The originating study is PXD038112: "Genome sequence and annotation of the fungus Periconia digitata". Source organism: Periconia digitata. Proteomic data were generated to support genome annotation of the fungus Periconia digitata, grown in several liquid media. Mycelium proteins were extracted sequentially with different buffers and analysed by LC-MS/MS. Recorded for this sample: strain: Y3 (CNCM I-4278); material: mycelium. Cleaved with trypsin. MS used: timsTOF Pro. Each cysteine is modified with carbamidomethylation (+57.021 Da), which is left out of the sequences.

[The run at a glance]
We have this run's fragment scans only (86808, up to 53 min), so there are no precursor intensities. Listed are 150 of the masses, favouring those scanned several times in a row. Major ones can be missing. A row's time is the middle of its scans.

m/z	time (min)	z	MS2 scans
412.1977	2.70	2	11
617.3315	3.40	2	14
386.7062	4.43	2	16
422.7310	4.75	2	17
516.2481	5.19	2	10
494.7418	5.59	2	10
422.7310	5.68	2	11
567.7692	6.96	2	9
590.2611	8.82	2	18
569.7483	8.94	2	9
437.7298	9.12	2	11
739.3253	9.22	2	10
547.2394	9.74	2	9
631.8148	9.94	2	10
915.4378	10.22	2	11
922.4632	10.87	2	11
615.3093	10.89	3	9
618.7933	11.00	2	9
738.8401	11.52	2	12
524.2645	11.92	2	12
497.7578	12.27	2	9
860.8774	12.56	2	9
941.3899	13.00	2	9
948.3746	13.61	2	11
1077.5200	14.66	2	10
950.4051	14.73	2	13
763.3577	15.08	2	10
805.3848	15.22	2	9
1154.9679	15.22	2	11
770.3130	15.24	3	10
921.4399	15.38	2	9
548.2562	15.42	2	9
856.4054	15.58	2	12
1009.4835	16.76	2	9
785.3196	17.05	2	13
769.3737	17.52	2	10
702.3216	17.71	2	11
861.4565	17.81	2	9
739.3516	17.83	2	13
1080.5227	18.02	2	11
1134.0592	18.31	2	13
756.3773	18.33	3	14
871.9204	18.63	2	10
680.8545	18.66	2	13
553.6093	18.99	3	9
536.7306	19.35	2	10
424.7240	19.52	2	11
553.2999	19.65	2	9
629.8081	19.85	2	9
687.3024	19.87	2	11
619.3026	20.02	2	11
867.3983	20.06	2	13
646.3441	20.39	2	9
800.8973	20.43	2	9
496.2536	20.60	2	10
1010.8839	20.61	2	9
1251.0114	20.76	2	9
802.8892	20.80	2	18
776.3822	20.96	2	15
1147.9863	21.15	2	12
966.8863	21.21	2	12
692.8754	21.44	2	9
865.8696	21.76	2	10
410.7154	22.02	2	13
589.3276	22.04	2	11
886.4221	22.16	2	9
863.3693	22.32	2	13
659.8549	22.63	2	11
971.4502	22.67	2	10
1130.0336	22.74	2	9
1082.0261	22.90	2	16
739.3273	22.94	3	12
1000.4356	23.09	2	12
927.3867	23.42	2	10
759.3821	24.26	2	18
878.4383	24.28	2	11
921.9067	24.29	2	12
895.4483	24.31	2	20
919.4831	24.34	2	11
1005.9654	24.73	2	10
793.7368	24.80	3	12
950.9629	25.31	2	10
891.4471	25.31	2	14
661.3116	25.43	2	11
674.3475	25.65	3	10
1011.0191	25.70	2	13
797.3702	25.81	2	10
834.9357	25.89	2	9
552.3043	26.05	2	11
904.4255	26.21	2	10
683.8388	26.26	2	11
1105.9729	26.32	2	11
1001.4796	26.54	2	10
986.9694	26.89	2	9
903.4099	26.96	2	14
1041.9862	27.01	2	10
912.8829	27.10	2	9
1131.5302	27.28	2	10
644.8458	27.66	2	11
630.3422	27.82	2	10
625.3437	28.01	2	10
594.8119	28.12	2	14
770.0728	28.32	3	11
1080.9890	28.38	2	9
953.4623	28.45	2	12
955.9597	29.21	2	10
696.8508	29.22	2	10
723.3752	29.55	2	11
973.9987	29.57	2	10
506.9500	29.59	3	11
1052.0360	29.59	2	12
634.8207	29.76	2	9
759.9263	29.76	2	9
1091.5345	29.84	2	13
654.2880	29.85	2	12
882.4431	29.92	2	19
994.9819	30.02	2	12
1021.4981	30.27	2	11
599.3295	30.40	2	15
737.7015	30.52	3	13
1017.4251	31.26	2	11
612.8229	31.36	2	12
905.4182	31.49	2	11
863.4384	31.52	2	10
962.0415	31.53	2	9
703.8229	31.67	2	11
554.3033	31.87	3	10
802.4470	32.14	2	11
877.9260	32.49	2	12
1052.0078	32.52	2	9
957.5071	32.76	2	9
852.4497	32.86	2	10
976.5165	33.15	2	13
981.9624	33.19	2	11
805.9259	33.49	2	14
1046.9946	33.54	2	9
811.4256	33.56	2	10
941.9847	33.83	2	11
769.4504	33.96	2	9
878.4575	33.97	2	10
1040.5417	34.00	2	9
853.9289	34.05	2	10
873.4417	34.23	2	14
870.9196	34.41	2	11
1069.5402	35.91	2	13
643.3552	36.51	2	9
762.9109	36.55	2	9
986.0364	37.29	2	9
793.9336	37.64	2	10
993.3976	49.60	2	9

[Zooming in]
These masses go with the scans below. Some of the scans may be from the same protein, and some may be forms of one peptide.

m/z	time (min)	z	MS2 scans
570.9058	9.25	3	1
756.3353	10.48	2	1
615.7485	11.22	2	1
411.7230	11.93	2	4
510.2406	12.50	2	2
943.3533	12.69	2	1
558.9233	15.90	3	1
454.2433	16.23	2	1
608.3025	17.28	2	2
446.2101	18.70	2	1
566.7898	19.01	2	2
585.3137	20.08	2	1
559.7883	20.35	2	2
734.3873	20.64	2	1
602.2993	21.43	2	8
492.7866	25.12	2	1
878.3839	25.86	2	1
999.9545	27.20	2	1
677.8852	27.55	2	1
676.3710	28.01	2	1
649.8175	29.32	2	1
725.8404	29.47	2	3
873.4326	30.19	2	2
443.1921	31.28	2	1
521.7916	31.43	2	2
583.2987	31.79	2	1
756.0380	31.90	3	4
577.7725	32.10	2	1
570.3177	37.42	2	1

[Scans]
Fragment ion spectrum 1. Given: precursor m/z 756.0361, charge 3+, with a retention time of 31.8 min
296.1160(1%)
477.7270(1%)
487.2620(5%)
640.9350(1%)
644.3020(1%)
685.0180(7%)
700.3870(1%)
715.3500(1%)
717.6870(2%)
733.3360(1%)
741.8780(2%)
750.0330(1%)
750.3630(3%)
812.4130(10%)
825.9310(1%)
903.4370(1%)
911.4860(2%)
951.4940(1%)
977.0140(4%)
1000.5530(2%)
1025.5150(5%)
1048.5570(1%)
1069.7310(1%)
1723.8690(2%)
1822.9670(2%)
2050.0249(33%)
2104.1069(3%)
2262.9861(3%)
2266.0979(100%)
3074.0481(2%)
Interpreted peaks: 700.3870 [y6] | 715.3500 [b13++] | 750.0330 [precursor-H2O+++] | 750.3630 [precursor-NH3+++] | 911.4860 [y16++] | 977.0140 [y17++] | 1025.5150 [y18++] | 2050.0249 [y18]
Match: DTPMGDADRPLIFHDPVLEK
How sure: highly likely

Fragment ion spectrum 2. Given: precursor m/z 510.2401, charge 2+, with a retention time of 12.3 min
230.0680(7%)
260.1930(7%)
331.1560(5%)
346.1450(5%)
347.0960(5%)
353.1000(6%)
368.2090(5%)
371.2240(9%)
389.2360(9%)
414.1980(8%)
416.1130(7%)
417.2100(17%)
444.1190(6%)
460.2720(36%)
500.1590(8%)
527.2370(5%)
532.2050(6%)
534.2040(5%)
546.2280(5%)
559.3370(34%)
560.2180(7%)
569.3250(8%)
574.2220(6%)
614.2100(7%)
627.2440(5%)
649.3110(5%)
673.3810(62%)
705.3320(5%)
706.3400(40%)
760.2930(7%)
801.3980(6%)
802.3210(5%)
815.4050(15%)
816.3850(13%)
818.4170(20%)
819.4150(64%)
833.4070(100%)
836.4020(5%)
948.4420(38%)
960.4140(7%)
Interpreted peaks: 260.1930 [y2] | 347.0960 [b3] | 371.2240 [y3-H2O] | 389.2360 [y3] | 417.2100 [y7++] | 444.1190 [b4-NH3] | 460.2720 [y4] | 559.3370 [y5] | 560.2180 [b5] | 614.2100 [b6-NH3] | 673.3810 [y6] | 760.2930 [b7] | 815.4050 [y7-H2O] | 816.3850 [y7-NH3] | 833.4070 [y7] | 948.4420 [y8]
Match: ADCNVAELK
How sure: almost certain

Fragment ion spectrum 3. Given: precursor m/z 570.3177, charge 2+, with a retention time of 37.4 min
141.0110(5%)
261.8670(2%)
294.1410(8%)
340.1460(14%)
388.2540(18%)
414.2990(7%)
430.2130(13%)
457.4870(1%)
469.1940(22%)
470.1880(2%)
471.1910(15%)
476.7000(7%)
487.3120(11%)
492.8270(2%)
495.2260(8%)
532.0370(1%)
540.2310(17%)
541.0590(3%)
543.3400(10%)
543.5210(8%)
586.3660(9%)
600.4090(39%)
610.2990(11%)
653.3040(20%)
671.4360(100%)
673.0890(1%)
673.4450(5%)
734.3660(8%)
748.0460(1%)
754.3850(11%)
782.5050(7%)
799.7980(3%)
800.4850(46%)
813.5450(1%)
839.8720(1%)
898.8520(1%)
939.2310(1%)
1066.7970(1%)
Interpreted peaks: no assignments
Match: unassigned

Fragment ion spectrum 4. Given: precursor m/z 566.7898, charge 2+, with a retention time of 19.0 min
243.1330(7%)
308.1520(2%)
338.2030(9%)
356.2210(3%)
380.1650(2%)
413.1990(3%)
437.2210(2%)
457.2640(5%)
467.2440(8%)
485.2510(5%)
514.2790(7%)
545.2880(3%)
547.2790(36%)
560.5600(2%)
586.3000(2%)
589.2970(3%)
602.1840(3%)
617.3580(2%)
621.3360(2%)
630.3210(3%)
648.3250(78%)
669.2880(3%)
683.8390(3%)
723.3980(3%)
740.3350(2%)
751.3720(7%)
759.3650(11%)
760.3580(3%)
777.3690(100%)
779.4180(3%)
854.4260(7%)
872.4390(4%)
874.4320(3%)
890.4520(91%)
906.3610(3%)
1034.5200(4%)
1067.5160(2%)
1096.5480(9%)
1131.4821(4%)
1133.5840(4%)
Interpreted peaks: 243.1330 [b2] | 338.2030 [b3-H2O] | 356.2210 [b3] | 437.2210 [y8-NH3++] | 457.2640 [a4] | 467.2440 [b4-H2O] | 485.2510 [b4] | 547.2790 [y5] | 586.3000 [b5] | 630.3210 [y6-H2O] | 648.3250 [y6] | 740.3350 [b7-H2O] | 759.3650 [y7-H2O] | 777.3690 [y7] | 872.4390 [y8-H2O] | 890.4520 [y8]
Match: ELLETGDTVR
How sure: highly likely

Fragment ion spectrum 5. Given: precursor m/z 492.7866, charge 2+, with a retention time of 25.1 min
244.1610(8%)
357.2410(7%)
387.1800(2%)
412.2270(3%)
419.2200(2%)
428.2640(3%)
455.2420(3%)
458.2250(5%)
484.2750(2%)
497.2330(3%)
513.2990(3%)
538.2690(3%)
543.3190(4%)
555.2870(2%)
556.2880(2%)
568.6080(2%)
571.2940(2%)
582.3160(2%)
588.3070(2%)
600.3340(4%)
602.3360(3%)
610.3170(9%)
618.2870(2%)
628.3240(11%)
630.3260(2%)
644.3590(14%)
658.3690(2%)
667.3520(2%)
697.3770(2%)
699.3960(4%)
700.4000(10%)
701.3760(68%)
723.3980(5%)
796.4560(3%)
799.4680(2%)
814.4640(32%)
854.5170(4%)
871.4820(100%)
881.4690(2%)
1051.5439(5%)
Interpreted peaks: 244.1610 [y2] | 357.2410 [y3] | 484.2750 [precursor-NH3++] | 543.3190 [y5] | 600.3340 [a7] | 610.3170 [b7-H2O] | 628.3240 [b7] | 644.3590 [y6] | 701.3760 [y7] | 723.3980 [b8-H2O] | 796.4560 [y8-H2O] | 814.4640 [y8] | 871.4820 [y9]
Match: IGLGTDALPK
How sure: almost certain

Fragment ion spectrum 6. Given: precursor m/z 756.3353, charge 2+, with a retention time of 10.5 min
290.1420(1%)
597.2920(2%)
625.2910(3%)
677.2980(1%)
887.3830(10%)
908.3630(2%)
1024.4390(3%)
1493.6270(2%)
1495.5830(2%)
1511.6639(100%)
Interpreted peaks: 290.1420 [y2] | 597.2920 [a6] | 625.2910 [b6] | 677.2980 [y12++] | 887.3830 [y8] | 1024.4390 [y9] | 1511.6639 [precursor]
Match: SATDLHPDAAQDDR
How sure: highly likely

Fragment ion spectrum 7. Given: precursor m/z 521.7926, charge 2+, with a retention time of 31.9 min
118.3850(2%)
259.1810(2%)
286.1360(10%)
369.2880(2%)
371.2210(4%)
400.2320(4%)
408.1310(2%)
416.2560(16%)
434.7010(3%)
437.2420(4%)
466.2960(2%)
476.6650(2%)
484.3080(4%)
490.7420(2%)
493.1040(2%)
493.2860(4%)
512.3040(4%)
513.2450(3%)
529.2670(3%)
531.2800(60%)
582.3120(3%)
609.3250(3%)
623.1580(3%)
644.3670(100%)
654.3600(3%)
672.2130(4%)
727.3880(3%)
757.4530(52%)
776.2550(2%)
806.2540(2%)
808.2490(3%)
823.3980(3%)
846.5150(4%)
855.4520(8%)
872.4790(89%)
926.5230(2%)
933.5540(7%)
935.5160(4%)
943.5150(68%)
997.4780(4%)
Interpreted peaks: 286.1360 [b3] | 416.2560 [y4] | 484.3080 [a5] | 512.3040 [b5] | 531.2800 [y5] | 609.3250 [b6-H2O] | 644.3670 [y6] | 757.4530 [y7] | 855.4520 [y8-NH3] | 872.4790 [y8] | 943.5150 [y9]
Match: VADLLDGLAR
How sure: almost certain

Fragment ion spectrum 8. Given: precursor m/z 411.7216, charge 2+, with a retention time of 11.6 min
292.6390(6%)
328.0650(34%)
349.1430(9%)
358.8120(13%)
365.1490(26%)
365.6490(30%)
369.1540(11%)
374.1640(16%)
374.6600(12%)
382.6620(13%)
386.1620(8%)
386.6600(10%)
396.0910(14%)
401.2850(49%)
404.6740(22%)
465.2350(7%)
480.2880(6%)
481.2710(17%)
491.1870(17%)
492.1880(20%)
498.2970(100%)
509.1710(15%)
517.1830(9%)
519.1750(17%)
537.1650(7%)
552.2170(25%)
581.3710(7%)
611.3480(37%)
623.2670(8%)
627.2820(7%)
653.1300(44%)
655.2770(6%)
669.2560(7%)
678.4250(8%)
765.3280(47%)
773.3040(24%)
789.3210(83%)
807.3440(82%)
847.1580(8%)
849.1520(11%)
Interpreted peaks: no assignments
Match: unassigned

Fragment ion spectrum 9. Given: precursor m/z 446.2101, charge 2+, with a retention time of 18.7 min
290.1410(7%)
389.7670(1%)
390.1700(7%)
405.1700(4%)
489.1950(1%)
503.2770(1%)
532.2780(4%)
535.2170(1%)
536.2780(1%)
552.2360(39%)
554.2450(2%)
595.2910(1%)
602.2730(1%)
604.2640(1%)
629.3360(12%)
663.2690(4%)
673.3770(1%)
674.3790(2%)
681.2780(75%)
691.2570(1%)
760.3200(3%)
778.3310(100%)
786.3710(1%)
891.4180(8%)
Interpreted peaks: 290.1410 [y2] | 405.1700 [y3] | 489.1950 [internal-PEFD] | 535.2170 [y4-NH3] | 552.2360 [y4] | 602.2730 [b5] | 663.2690 [y5-H2O] | 681.2780 [y5] | 760.3200 [y6-H2O] | 778.3310 [y6] | 891.4180 [precursor]
Match: LPEFDDR
How sure: almost certain

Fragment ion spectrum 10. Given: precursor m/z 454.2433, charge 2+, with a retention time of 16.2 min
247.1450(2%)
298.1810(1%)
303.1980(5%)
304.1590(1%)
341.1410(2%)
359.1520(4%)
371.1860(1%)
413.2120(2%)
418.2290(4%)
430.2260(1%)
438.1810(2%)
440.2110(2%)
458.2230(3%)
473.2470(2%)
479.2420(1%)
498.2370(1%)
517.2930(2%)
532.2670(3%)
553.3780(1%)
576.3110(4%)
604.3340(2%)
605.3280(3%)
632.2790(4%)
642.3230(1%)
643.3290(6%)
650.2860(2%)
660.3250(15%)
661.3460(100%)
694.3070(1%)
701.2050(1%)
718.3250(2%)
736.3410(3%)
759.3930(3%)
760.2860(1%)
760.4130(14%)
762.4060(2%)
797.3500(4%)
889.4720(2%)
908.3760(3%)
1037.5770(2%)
Interpreted peaks: 247.1450 [b2] | 303.1980 [y3] | 304.1590 [b3] | 359.1520 [internal-GSVD] | 418.2290 [y4] | 517.2930 [y5] | 604.3340 [y6] | 643.3290 [y7-H2O] | 661.3460 [y7] | 760.4130 [y8]
Match: FVGSVDVGK
How sure: almost certain

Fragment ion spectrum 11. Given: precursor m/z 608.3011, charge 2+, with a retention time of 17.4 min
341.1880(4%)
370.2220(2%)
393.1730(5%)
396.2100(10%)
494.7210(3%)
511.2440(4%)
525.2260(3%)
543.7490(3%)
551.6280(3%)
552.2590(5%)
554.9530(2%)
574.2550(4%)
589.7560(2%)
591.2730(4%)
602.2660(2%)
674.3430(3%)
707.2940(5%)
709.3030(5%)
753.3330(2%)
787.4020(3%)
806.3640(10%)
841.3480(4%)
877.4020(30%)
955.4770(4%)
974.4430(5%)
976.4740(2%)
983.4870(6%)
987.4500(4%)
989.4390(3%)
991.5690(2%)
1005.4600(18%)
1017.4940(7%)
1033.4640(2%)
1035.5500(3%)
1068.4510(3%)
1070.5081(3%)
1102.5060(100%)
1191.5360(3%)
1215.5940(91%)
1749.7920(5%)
Interpreted peaks: 393.1730 [y3] | 494.7210 [y9-NH3++] | 511.2440 [internal-PQAVD] | 574.2550 [y5-H2O] | 707.2940 [y6] | 806.3640 [y7] | 877.4020 [y8] | 987.4500 [y9-H2O] | 1005.4600 [y9] | 1102.5060 [y10] | 1215.5940 [precursor]
Match: IPQAVDQAMDK
How sure: almost certain

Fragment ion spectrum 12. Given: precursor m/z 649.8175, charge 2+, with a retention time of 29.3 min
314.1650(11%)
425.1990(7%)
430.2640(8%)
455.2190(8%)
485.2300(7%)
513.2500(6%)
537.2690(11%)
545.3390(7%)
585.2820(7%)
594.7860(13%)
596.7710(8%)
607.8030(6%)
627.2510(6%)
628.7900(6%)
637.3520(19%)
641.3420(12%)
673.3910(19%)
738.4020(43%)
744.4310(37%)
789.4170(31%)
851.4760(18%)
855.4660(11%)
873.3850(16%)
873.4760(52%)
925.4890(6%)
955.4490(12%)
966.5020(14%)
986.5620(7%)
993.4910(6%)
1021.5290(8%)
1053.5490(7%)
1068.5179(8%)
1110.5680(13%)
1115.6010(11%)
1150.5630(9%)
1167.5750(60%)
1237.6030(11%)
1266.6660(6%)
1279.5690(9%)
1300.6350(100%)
Interpreted peaks: 637.3520 [y5] | 738.4020 [y6] | 851.4760 [y7] | 966.5020 [y8] | 1053.5490 [y9] | 1110.5680 [y10] | 1150.5630 [y11-NH3] | 1167.5750 [y11]
Match: MGGSDITETFIK
How sure: almost certain
Further peaks fit a co-eluting peptide: LAELEAQVASLR (2+, m/z 650.36): 545.3390 [y5] | 673.3910 [y6] | 744.4310 [y7] | 873.4760 [y8] | 925.4890 [b9] | 986.5620 [y9] | 1115.6010 [y10]

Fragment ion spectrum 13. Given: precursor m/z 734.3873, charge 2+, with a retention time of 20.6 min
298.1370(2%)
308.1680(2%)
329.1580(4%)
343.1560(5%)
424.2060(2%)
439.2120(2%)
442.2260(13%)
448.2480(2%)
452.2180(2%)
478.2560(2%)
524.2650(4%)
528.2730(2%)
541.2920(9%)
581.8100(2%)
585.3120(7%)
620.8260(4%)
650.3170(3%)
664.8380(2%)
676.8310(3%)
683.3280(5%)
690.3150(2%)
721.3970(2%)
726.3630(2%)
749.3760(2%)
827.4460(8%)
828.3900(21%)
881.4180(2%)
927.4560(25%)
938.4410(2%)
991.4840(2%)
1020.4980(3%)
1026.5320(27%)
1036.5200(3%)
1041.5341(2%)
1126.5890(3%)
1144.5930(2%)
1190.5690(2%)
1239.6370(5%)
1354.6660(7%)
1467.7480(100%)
Interpreted peaks: 308.1680 [internal-HGI] | 343.1560 [b3] | 424.2060 [b4-H2O] | 442.2260 [b4] | 448.2480 [y4] | 524.2650 [b5-NH3] | 541.2920 [b5] | 585.3120 [y5] | 828.3900 [y7] | 927.4560 [y8] | 1020.4980 [b9] | 1026.5320 [y9] | 1239.6370 [y11] | 1354.6660 [y12] | 1467.7480 [precursor]
Match: LDNVVVNEHGIMK
How sure: highly likely

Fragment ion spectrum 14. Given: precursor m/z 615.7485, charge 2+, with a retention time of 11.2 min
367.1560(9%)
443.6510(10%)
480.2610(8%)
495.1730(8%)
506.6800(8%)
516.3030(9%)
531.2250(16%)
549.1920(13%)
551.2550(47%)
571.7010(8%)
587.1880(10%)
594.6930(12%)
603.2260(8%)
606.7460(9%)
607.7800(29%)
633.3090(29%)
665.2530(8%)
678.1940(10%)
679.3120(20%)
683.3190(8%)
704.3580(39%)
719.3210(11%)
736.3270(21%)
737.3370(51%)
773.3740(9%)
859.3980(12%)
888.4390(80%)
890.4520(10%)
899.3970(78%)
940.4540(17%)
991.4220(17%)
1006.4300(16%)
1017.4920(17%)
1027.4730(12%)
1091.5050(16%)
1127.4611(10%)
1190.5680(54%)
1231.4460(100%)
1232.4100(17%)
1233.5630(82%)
Interpreted peaks: 495.1730 [b4] | 551.2550 [y5] | 606.7460 [precursor-H2O++] | 679.3120 [y6] | 736.3270 [y7] | 899.3970 [y8]
Match: DSEYGQTMSGR
How sure: highly likely

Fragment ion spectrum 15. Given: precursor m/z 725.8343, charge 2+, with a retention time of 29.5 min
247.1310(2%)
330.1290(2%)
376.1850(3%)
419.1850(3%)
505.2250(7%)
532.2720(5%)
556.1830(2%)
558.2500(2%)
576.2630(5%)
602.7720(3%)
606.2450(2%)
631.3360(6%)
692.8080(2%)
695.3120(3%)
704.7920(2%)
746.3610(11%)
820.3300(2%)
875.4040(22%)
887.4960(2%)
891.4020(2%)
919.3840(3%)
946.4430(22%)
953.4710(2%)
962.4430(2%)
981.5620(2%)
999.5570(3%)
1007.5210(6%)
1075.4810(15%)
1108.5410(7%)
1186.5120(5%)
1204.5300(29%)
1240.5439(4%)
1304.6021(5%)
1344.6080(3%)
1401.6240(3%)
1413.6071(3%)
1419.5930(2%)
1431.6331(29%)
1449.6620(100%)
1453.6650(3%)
Interpreted peaks: 330.1290 [internal-EEA] | 376.1850 [b3] | 419.1850 [y3] | 505.2250 [b4] | 532.2720 [y4] | 558.2500 [b5-H2O] | 576.2630 [b5] | 602.7720 [y10++] | 631.3360 [y5] | 746.3610 [y6] | 820.3300 [b7] | 875.4040 [y7] | 946.4430 [y8] | 1075.4810 [y9] | 1186.5120 [y10-H2O] | 1204.5300 [y10]
Match: FVEEAEDVLEDR
How sure: almost certain

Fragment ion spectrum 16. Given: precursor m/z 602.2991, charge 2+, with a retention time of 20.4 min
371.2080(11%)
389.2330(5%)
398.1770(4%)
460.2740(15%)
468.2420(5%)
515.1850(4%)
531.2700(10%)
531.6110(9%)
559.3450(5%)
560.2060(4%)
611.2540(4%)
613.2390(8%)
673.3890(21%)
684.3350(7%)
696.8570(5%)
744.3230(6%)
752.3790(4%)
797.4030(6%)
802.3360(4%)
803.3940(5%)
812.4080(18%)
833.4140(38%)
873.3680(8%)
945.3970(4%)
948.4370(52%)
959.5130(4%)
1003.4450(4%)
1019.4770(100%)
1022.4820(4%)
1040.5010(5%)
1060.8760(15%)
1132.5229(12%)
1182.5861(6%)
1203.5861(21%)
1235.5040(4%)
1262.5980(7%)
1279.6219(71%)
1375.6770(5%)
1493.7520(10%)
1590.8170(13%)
Against scan 2, this peptide measures about 184.12 Da heavier. Shared peaks include that scan's y3, y4, y5, y6, y7 and y8. Shifted by that mass: scan 2's b5 to 744.3230 (b7 here).
Interpreted peaks: 389.2330 [y3] | 460.2740 [y4] | 559.3450 [y5] | 673.3890 [y6] | 744.3230 [b7] | 833.4140 [y7] | 948.4370 [y8] | 1019.4770 [y9]
Match: ALADCNVAELK
How sure: almost certain

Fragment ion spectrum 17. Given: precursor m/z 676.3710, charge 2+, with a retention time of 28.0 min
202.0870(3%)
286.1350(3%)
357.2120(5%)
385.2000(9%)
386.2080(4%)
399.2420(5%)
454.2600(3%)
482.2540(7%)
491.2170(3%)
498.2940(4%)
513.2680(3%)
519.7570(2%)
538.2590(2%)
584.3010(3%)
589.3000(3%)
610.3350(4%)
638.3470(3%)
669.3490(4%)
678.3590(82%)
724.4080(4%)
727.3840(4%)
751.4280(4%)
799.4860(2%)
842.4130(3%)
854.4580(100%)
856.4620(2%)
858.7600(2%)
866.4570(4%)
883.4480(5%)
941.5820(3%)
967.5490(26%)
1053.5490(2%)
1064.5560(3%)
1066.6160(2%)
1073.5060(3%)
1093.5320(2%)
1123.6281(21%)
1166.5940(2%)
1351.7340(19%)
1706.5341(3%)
Interpreted peaks: 286.1350 [b3] | 498.2940 [b5] | 669.3490 [y6-NH3] | 854.4580 [y8] | 866.4570 [b9] | 967.5490 [y9] | 1066.6160 [y10] | 1123.6281 [y11] | 1351.7340 [precursor]
Match: VEGVLPAEALPEK
How sure: highly likely

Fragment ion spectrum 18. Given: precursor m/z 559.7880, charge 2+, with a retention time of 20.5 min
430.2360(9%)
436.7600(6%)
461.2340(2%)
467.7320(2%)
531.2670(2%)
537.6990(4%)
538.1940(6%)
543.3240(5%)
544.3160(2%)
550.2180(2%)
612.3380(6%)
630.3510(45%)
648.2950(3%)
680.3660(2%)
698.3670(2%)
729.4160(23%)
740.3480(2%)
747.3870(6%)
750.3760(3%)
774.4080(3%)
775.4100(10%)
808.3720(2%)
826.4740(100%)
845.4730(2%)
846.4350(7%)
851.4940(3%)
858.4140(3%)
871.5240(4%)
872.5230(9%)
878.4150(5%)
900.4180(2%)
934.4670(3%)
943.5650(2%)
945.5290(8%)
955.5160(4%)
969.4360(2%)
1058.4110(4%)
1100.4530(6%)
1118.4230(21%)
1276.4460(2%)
Interpreted peaks: 430.2360 [y4] | 543.3240 [y5] | 612.3380 [y6-H2O] | 630.3510 [y6] | 729.4160 [y7] | 826.4740 [y8] | 955.5160 [y9]
Match: YEPVSLPASR
How sure: almost certain

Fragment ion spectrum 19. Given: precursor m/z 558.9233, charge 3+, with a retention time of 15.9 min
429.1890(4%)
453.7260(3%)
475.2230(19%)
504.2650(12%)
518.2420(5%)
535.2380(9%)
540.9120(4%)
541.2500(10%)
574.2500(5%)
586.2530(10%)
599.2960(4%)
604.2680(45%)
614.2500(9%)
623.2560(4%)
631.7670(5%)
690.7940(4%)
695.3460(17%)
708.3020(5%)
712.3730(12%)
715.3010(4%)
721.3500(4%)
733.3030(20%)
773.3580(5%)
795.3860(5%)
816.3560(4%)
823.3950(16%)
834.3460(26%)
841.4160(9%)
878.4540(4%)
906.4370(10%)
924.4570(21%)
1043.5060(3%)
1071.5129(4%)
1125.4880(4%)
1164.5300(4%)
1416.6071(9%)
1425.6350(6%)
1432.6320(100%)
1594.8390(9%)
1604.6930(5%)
Interpreted peaks: 475.2230 [y4] | 586.2530 [y5-H2O] | 604.2680 [y5] | 623.2560 [y10-NH3++] | 631.7670 [y10++] | 695.3460 [b6-H2O] | 708.3020 [y12-NH3++] | 715.3010 [y6-H2O] | 733.3030 [y6] | 773.3580 [y13++] | 816.3560 [y7-H2O] | 823.3950 [b7-H2O] | 834.3460 [y7] | 841.4160 [b7] | 924.4570 [b8-H2O] | 1043.5060 [a9] | 1071.5129 [b9] | 1125.4880 [y9] | 1425.6350 [b12-H2O] | 1432.6320 [y12]
Match: ELGLHYQTEENEGR
How sure: almost certain

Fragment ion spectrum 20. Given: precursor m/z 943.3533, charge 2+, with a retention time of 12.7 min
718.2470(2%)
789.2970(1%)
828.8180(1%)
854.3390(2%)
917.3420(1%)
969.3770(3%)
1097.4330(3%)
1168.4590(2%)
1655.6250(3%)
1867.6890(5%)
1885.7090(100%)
Interpreted peaks: 718.2470 [b6] | 789.2970 [b7] | 854.3390 [y6] | 917.3420 [b8] | 969.3770 [y7] | 1097.4330 [y8] | 1168.4590 [y9] | 1655.6250 [y13] | 1885.7090 [precursor]
Match: TEQDDEAQDEEEEYR
How sure: highly likely

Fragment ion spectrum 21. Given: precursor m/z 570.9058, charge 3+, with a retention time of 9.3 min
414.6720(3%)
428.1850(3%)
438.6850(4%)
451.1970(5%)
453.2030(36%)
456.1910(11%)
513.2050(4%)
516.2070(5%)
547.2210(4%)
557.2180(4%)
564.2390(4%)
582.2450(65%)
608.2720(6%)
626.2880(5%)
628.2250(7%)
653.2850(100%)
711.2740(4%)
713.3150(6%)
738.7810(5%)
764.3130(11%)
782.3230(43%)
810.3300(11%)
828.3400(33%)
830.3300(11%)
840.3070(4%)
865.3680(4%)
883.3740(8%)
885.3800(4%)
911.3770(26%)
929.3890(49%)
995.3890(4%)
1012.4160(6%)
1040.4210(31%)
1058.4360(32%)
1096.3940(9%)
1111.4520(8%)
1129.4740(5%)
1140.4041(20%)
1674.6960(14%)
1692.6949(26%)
Interpreted peaks: 414.6720 [b8++] | 453.2030 [y3] | 456.1910 [b9-H2O++] | 564.2390 [y4-H2O] | 582.2450 [y4] | 608.2720 [b6-H2O] | 626.2880 [b6] | 653.2850 [y5] | 713.3150 [b7] | 764.3130 [y6-H2O] | 782.3230 [y6] | 810.3300 [b8-H2O] | 828.3400 [b8] | 865.3680 [y7-H2O] | 883.3740 [y7] | 911.3770 [b9-H2O] | 929.3890 [b9] | 1040.4210 [b10-H2O] | 1058.4360 [b10] | 1111.4520 [b11-H2O] | 1129.4740 [b11]
Match: SLNHSSSDTEAEYDR
How sure: almost certain

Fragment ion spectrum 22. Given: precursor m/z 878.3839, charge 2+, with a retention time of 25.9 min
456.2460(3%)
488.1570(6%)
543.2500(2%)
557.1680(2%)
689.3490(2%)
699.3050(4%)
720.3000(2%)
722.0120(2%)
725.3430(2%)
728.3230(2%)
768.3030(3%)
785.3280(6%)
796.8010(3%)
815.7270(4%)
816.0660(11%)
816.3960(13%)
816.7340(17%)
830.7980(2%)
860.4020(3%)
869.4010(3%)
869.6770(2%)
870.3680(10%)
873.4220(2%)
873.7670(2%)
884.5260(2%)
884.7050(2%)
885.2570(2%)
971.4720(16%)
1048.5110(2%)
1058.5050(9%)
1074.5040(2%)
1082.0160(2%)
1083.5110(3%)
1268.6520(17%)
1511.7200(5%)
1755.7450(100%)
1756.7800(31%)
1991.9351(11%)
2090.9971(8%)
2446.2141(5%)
Interpreted peaks: 488.1570 [b4] | 768.3030 [b7-NH3] | 785.3280 [b7] | 869.4010 [precursor-H2O++] | 971.4720 [y8] | 1058.5050 [y9] | 1268.6520 [y11] | 1511.7200 [y13]
Match: DENEPLSPEAEQELR
How sure: highly likely

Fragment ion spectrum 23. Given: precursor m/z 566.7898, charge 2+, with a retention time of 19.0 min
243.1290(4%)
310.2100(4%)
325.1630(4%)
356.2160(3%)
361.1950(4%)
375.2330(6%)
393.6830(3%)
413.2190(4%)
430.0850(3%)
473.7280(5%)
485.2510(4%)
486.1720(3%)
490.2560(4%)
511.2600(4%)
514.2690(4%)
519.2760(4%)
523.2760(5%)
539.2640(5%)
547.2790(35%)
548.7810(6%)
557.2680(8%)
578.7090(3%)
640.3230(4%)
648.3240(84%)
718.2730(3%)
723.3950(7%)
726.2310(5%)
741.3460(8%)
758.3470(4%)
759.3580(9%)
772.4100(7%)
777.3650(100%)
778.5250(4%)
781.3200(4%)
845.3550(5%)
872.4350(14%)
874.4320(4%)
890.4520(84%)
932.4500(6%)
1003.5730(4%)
Same precursor as scan 4 and at about the same time. Shared peaks include that scan's b2, b3, b4, y5, y6, y7 and y8.
Interpreted peaks: 243.1290 [b2] | 356.2160 [b3] | 375.2330 [y3] | 485.2510 [b4] | 490.2560 [y4] | 547.2790 [y5] | 648.3240 [y6] | 758.3470 [b7] | 759.3580 [y7-H2O] | 777.3650 [y7] | 872.4350 [y8-H2O] | 890.4520 [y8]
Match: ELLETGDTVR
How sure: almost certain

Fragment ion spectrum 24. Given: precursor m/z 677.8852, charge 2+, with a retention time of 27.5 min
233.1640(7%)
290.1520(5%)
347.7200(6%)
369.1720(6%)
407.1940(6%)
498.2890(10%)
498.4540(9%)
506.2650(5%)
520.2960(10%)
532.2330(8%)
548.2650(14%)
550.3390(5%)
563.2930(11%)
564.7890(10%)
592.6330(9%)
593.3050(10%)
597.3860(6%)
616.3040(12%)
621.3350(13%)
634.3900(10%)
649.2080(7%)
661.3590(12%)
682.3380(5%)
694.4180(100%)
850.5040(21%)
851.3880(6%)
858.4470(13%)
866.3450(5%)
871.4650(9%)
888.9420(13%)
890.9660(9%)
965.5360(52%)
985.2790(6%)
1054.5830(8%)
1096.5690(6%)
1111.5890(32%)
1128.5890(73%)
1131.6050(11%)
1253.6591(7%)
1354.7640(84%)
Interpreted peaks: 347.7200 [y6++] | 369.1720 [internal-DGVP] | 621.3350 [y11++] | 661.3590 [b6] | 694.4180 [y6] | 850.5040 [y8] | 965.5360 [y9] | 1111.5890 [y10-NH3] | 1128.5890 [y10] | 1354.7640 [precursor]
Match: LIYDGVPVTLHK
How sure: highly likely

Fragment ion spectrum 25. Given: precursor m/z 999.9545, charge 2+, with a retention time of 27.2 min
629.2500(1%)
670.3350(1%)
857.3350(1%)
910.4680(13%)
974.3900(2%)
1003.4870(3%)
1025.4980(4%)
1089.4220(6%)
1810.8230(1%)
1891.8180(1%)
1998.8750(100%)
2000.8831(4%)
Interpreted peaks: 629.2500 [b6] | 910.4680 [y10] | 974.3900 [b9] | 1025.4980 [y11] | 1089.4220 [b10] | 1810.8230 [y18] | 1998.8750 [precursor]
Match: MGPVEDMDVDPPAAANANGK
How sure: about even

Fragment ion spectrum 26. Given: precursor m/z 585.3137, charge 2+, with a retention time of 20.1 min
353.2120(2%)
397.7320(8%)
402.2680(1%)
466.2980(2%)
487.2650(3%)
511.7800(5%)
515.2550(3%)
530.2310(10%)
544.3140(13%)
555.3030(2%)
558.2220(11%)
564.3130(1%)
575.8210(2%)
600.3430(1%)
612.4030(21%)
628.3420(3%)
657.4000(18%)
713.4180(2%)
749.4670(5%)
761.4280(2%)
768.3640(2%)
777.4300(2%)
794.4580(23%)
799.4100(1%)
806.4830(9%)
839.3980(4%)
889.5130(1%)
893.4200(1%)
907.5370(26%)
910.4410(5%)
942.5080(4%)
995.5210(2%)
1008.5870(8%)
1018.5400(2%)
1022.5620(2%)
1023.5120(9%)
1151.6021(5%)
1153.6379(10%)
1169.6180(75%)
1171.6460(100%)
Interpreted peaks: 402.2680 [y4] | 466.2980 [internal-PIAAL] | 511.7800 [y10++] | 530.2310 [a5] | 558.2220 [b5] | 612.4030 [y6] | 749.4670 [y7] | 768.3640 [b7] | 806.4830 [y8] | 839.3980 [b8] | 889.5130 [y9-H2O] | 907.5370 [y9] | 910.4410 [b9] | 995.5210 [a10] | 1022.5620 [y10] | 1023.5120 [b10] | 1169.6180 [precursor]
Match: FDTGHPIAALK
How sure: almost certain

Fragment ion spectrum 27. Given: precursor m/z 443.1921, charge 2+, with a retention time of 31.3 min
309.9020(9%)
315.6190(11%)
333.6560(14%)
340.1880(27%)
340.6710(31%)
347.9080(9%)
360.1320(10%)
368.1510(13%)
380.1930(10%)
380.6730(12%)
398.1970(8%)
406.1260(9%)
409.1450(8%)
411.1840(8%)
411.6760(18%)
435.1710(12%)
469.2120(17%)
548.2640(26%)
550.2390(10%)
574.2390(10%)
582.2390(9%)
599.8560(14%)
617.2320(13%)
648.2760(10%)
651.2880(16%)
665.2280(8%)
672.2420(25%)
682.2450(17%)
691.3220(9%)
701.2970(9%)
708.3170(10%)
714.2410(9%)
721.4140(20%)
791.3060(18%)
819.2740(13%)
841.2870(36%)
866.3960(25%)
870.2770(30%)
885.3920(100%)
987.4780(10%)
Interpreted peaks: no assignments
Match: unknown

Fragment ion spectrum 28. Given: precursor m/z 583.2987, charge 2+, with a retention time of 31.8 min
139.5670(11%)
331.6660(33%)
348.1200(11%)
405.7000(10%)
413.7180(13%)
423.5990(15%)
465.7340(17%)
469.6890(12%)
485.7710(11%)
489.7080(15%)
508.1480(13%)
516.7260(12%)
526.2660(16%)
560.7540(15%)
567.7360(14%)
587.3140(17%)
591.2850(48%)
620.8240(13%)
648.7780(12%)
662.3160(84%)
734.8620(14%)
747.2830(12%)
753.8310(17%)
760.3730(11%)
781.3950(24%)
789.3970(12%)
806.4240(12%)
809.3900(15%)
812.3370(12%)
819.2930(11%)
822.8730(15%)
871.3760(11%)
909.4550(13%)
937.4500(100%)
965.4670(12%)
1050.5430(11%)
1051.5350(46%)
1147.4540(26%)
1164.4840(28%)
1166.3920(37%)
Interpreted peaks: 331.6660 [b7++] | 591.2850 [b6] | 662.3160 [b7] | 781.3950 [a8] | 809.3900 [b8] | 909.4550 [a9] | 937.4500 [b9] | 1050.5430 [b10]
Match: HGEPAVAFQIP
How sure: highly likely

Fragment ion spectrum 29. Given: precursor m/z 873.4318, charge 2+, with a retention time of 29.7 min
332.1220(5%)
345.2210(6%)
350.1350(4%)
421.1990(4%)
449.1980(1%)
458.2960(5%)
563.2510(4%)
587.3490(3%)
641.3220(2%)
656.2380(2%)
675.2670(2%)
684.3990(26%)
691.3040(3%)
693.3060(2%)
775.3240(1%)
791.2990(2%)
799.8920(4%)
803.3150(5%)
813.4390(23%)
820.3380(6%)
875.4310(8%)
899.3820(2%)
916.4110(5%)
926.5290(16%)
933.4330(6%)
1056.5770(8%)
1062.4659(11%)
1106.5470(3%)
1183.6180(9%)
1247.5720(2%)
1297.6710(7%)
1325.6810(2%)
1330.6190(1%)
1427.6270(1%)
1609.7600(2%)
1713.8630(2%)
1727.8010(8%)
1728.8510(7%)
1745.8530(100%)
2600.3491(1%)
Interpreted peaks: 332.1220 [b3-H2O] | 345.2210 [y3] | 350.1350 [b3] | 449.1980 [b4] | 563.2510 [b5] | 587.3490 [y5] | 684.3990 [y6] | 691.3040 [b6] | 799.8920 [y14++] | 803.3150 [b7-NH3] | 813.4390 [y7] | 820.3380 [b7] | 916.4110 [b8-NH3] | 926.5290 [y8] | 933.4330 [b8] | 1062.4659 [b9] | 1183.6180 [y10] | 1297.6710 [y11] | 1745.8530 [precursor]
Match: FSDVNQEIEPEIAVR
How sure: almost certain

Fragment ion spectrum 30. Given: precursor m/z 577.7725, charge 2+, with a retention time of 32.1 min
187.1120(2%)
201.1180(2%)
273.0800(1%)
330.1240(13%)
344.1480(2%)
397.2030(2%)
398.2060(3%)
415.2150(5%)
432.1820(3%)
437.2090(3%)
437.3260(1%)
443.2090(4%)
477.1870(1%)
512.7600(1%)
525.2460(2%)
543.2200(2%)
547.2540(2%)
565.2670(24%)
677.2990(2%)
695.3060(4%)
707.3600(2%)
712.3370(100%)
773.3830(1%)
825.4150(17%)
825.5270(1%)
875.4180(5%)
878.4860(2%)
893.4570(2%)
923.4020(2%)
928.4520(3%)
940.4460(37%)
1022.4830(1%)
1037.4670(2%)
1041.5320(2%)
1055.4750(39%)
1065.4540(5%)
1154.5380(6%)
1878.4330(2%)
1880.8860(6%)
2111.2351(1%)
Interpreted peaks: 330.1240 [b3] | 415.2150 [a4] | 437.2090 [y3] | 443.2090 [b4] | 547.2540 [y4-H2O] | 565.2670 [y4] | 695.3060 [y5-NH3] | 712.3370 [y5] | 825.4150 [y6] | 923.4020 [y7-NH3] | 940.4460 [y7] | 1037.4670 [y8-H2O] | 1055.4750 [y8] | 1154.5380 [precursor]
Match: VDDIFQFDR
How sure: almost certain

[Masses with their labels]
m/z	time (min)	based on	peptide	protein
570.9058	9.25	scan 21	SLNHSSSDTEAEYDR	Smr domain-containing protein (A0A9W4UAB3)
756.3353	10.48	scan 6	SATDLHPDAAQDDR	non-specific serine/threonine protein kinase (A0A9W4UDZ9)
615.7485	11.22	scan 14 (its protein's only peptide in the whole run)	DSEYGQTMSGR	Uncharacterized protein (A0A9W4UU24) (rests on one peptide)
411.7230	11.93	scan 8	not assigned	-
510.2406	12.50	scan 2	ADCNVAELK	glutamate--tRNA ligase (A0A9W4XIS9)
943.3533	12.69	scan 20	TEQDDEAQDEEEEYR	DNA topoisomerase I (A0A9W4U667)
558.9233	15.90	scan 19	ELGLHYQTEENEGR	Smr domain-containing protein (A0A9W4UAB3)
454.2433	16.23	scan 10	FVGSVDVGK	Homoserine dehydrogenase (A0A9W4UR41)
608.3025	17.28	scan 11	IPQAVDQAMDK	DNA topoisomerase I (A0A9W4U667)
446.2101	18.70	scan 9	LPEFDDR	Homoserine dehydrogenase (A0A9W4UR41)
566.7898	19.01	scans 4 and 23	ELLETGDTVR	Homoserine dehydrogenase (A0A9W4UR41)
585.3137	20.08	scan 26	FDTGHPIAALK	Homoserine dehydrogenase (A0A9W4UR41)
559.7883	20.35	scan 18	YEPVSLPASR	non-specific serine/threonine protein kinase (A0A9W4UDZ9)
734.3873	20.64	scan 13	LDNVVVNEHGIMK	non-specific serine/threonine protein kinase (A0A9W4UDZ9)
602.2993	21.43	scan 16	ALADCNVAELK	glutamate--tRNA ligase (A0A9W4XIS9)
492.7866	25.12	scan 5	IGLGTDALPK	Actin-related protein 8 (A0A9W4XYS1)
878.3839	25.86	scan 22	DENEPLSPEAEQELR	non-specific serine/threonine protein kinase (A0A9W4UDZ9)
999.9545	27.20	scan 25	MGPVEDMDVDPPAAANANGK (uncertain)	DNA topoisomerase I (A0A9W4U667), if the peptide is right
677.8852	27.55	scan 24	LIYDGVPVTLHK	DNA topoisomerase I (A0A9W4U667)
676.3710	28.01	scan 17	VEGVLPAEALPEK	Actin-related protein 8 (A0A9W4XYS1)
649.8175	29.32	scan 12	MGGSDITETFIK	Actin-related protein 8 (A0A9W4XYS1)
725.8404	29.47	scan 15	FVEEAEDVLEDR	Smr domain-containing protein (A0A9W4UAB3)
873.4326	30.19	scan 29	FSDVNQEIEPEIAVR	non-specific serine/threonine protein kinase (A0A9W4UDZ9)
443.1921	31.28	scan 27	not assigned	-
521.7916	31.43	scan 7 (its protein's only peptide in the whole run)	VADLLDGLAR	SMODS and SLOG-associating 2TM effector domain-containing protein (A0A9W4UBW1) (rests on one peptide)
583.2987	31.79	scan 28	HGEPAVAFQIP	glutamate--tRNA ligase (A0A9W4XIS9)
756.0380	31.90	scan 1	DTPMGDADRPLIFHDPVLEK	Actin-related protein 8 (A0A9W4XYS1)
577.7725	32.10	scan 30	VDDIFQFDR	glutamate--tRNA ligase (A0A9W4XIS9)
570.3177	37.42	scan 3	not assigned	-

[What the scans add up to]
- Scans 1, 5, 12 and 17: 4 peptides of Actin-related protein 8 (PDIGIT_LOCUS13457, A0A9W4XYS1). These scans cover residues 115-124, 153-165, 382-393 and 576-595 of its 723 residues.
- Scans 2, 16, 28 and 30: 4 peptides of glutamate--tRNA ligase (PDIGIT_LOCUS3067, A0A9W4XIS9). These scans cover residues 651-670 and 682-692 of its 695 residues.
- Scans 4, 9, 10, 23 and 26: 4 peptides of Homoserine dehydrogenase (PDIGIT_LOCUS13786, A0A9W4UR41). These scans cover residues 168-177, 274-280, 297-305 and 315-325 of its 371 residues.
- Scans 6, 13, 18, 22 and 29: 5 peptides of non-specific serine/threonine protein kinase (PDIGIT_LOCUS5588, A0A9W4UDZ9). These scans cover residues 14-28, 39-53, 68-77, 543-555 and 650-663 of its 806 residues.
- Scans 11, 20 and 24: 3 peptides of DNA topoisomerase I (PDIGIT_LOCUS2126, A0A9W4U667). These scans cover residues 26-36, 252-266 and 303-314 of its 910 residues. Scan 25 may belong here too.
- Scans 15, 19 and 21: 3 peptides of Smr domain-containing protein (PDIGIT_LOCUS5403, A0A9W4UAB3). These scans cover residues 12-26, 103-114 and 153-166 of its 254 residues.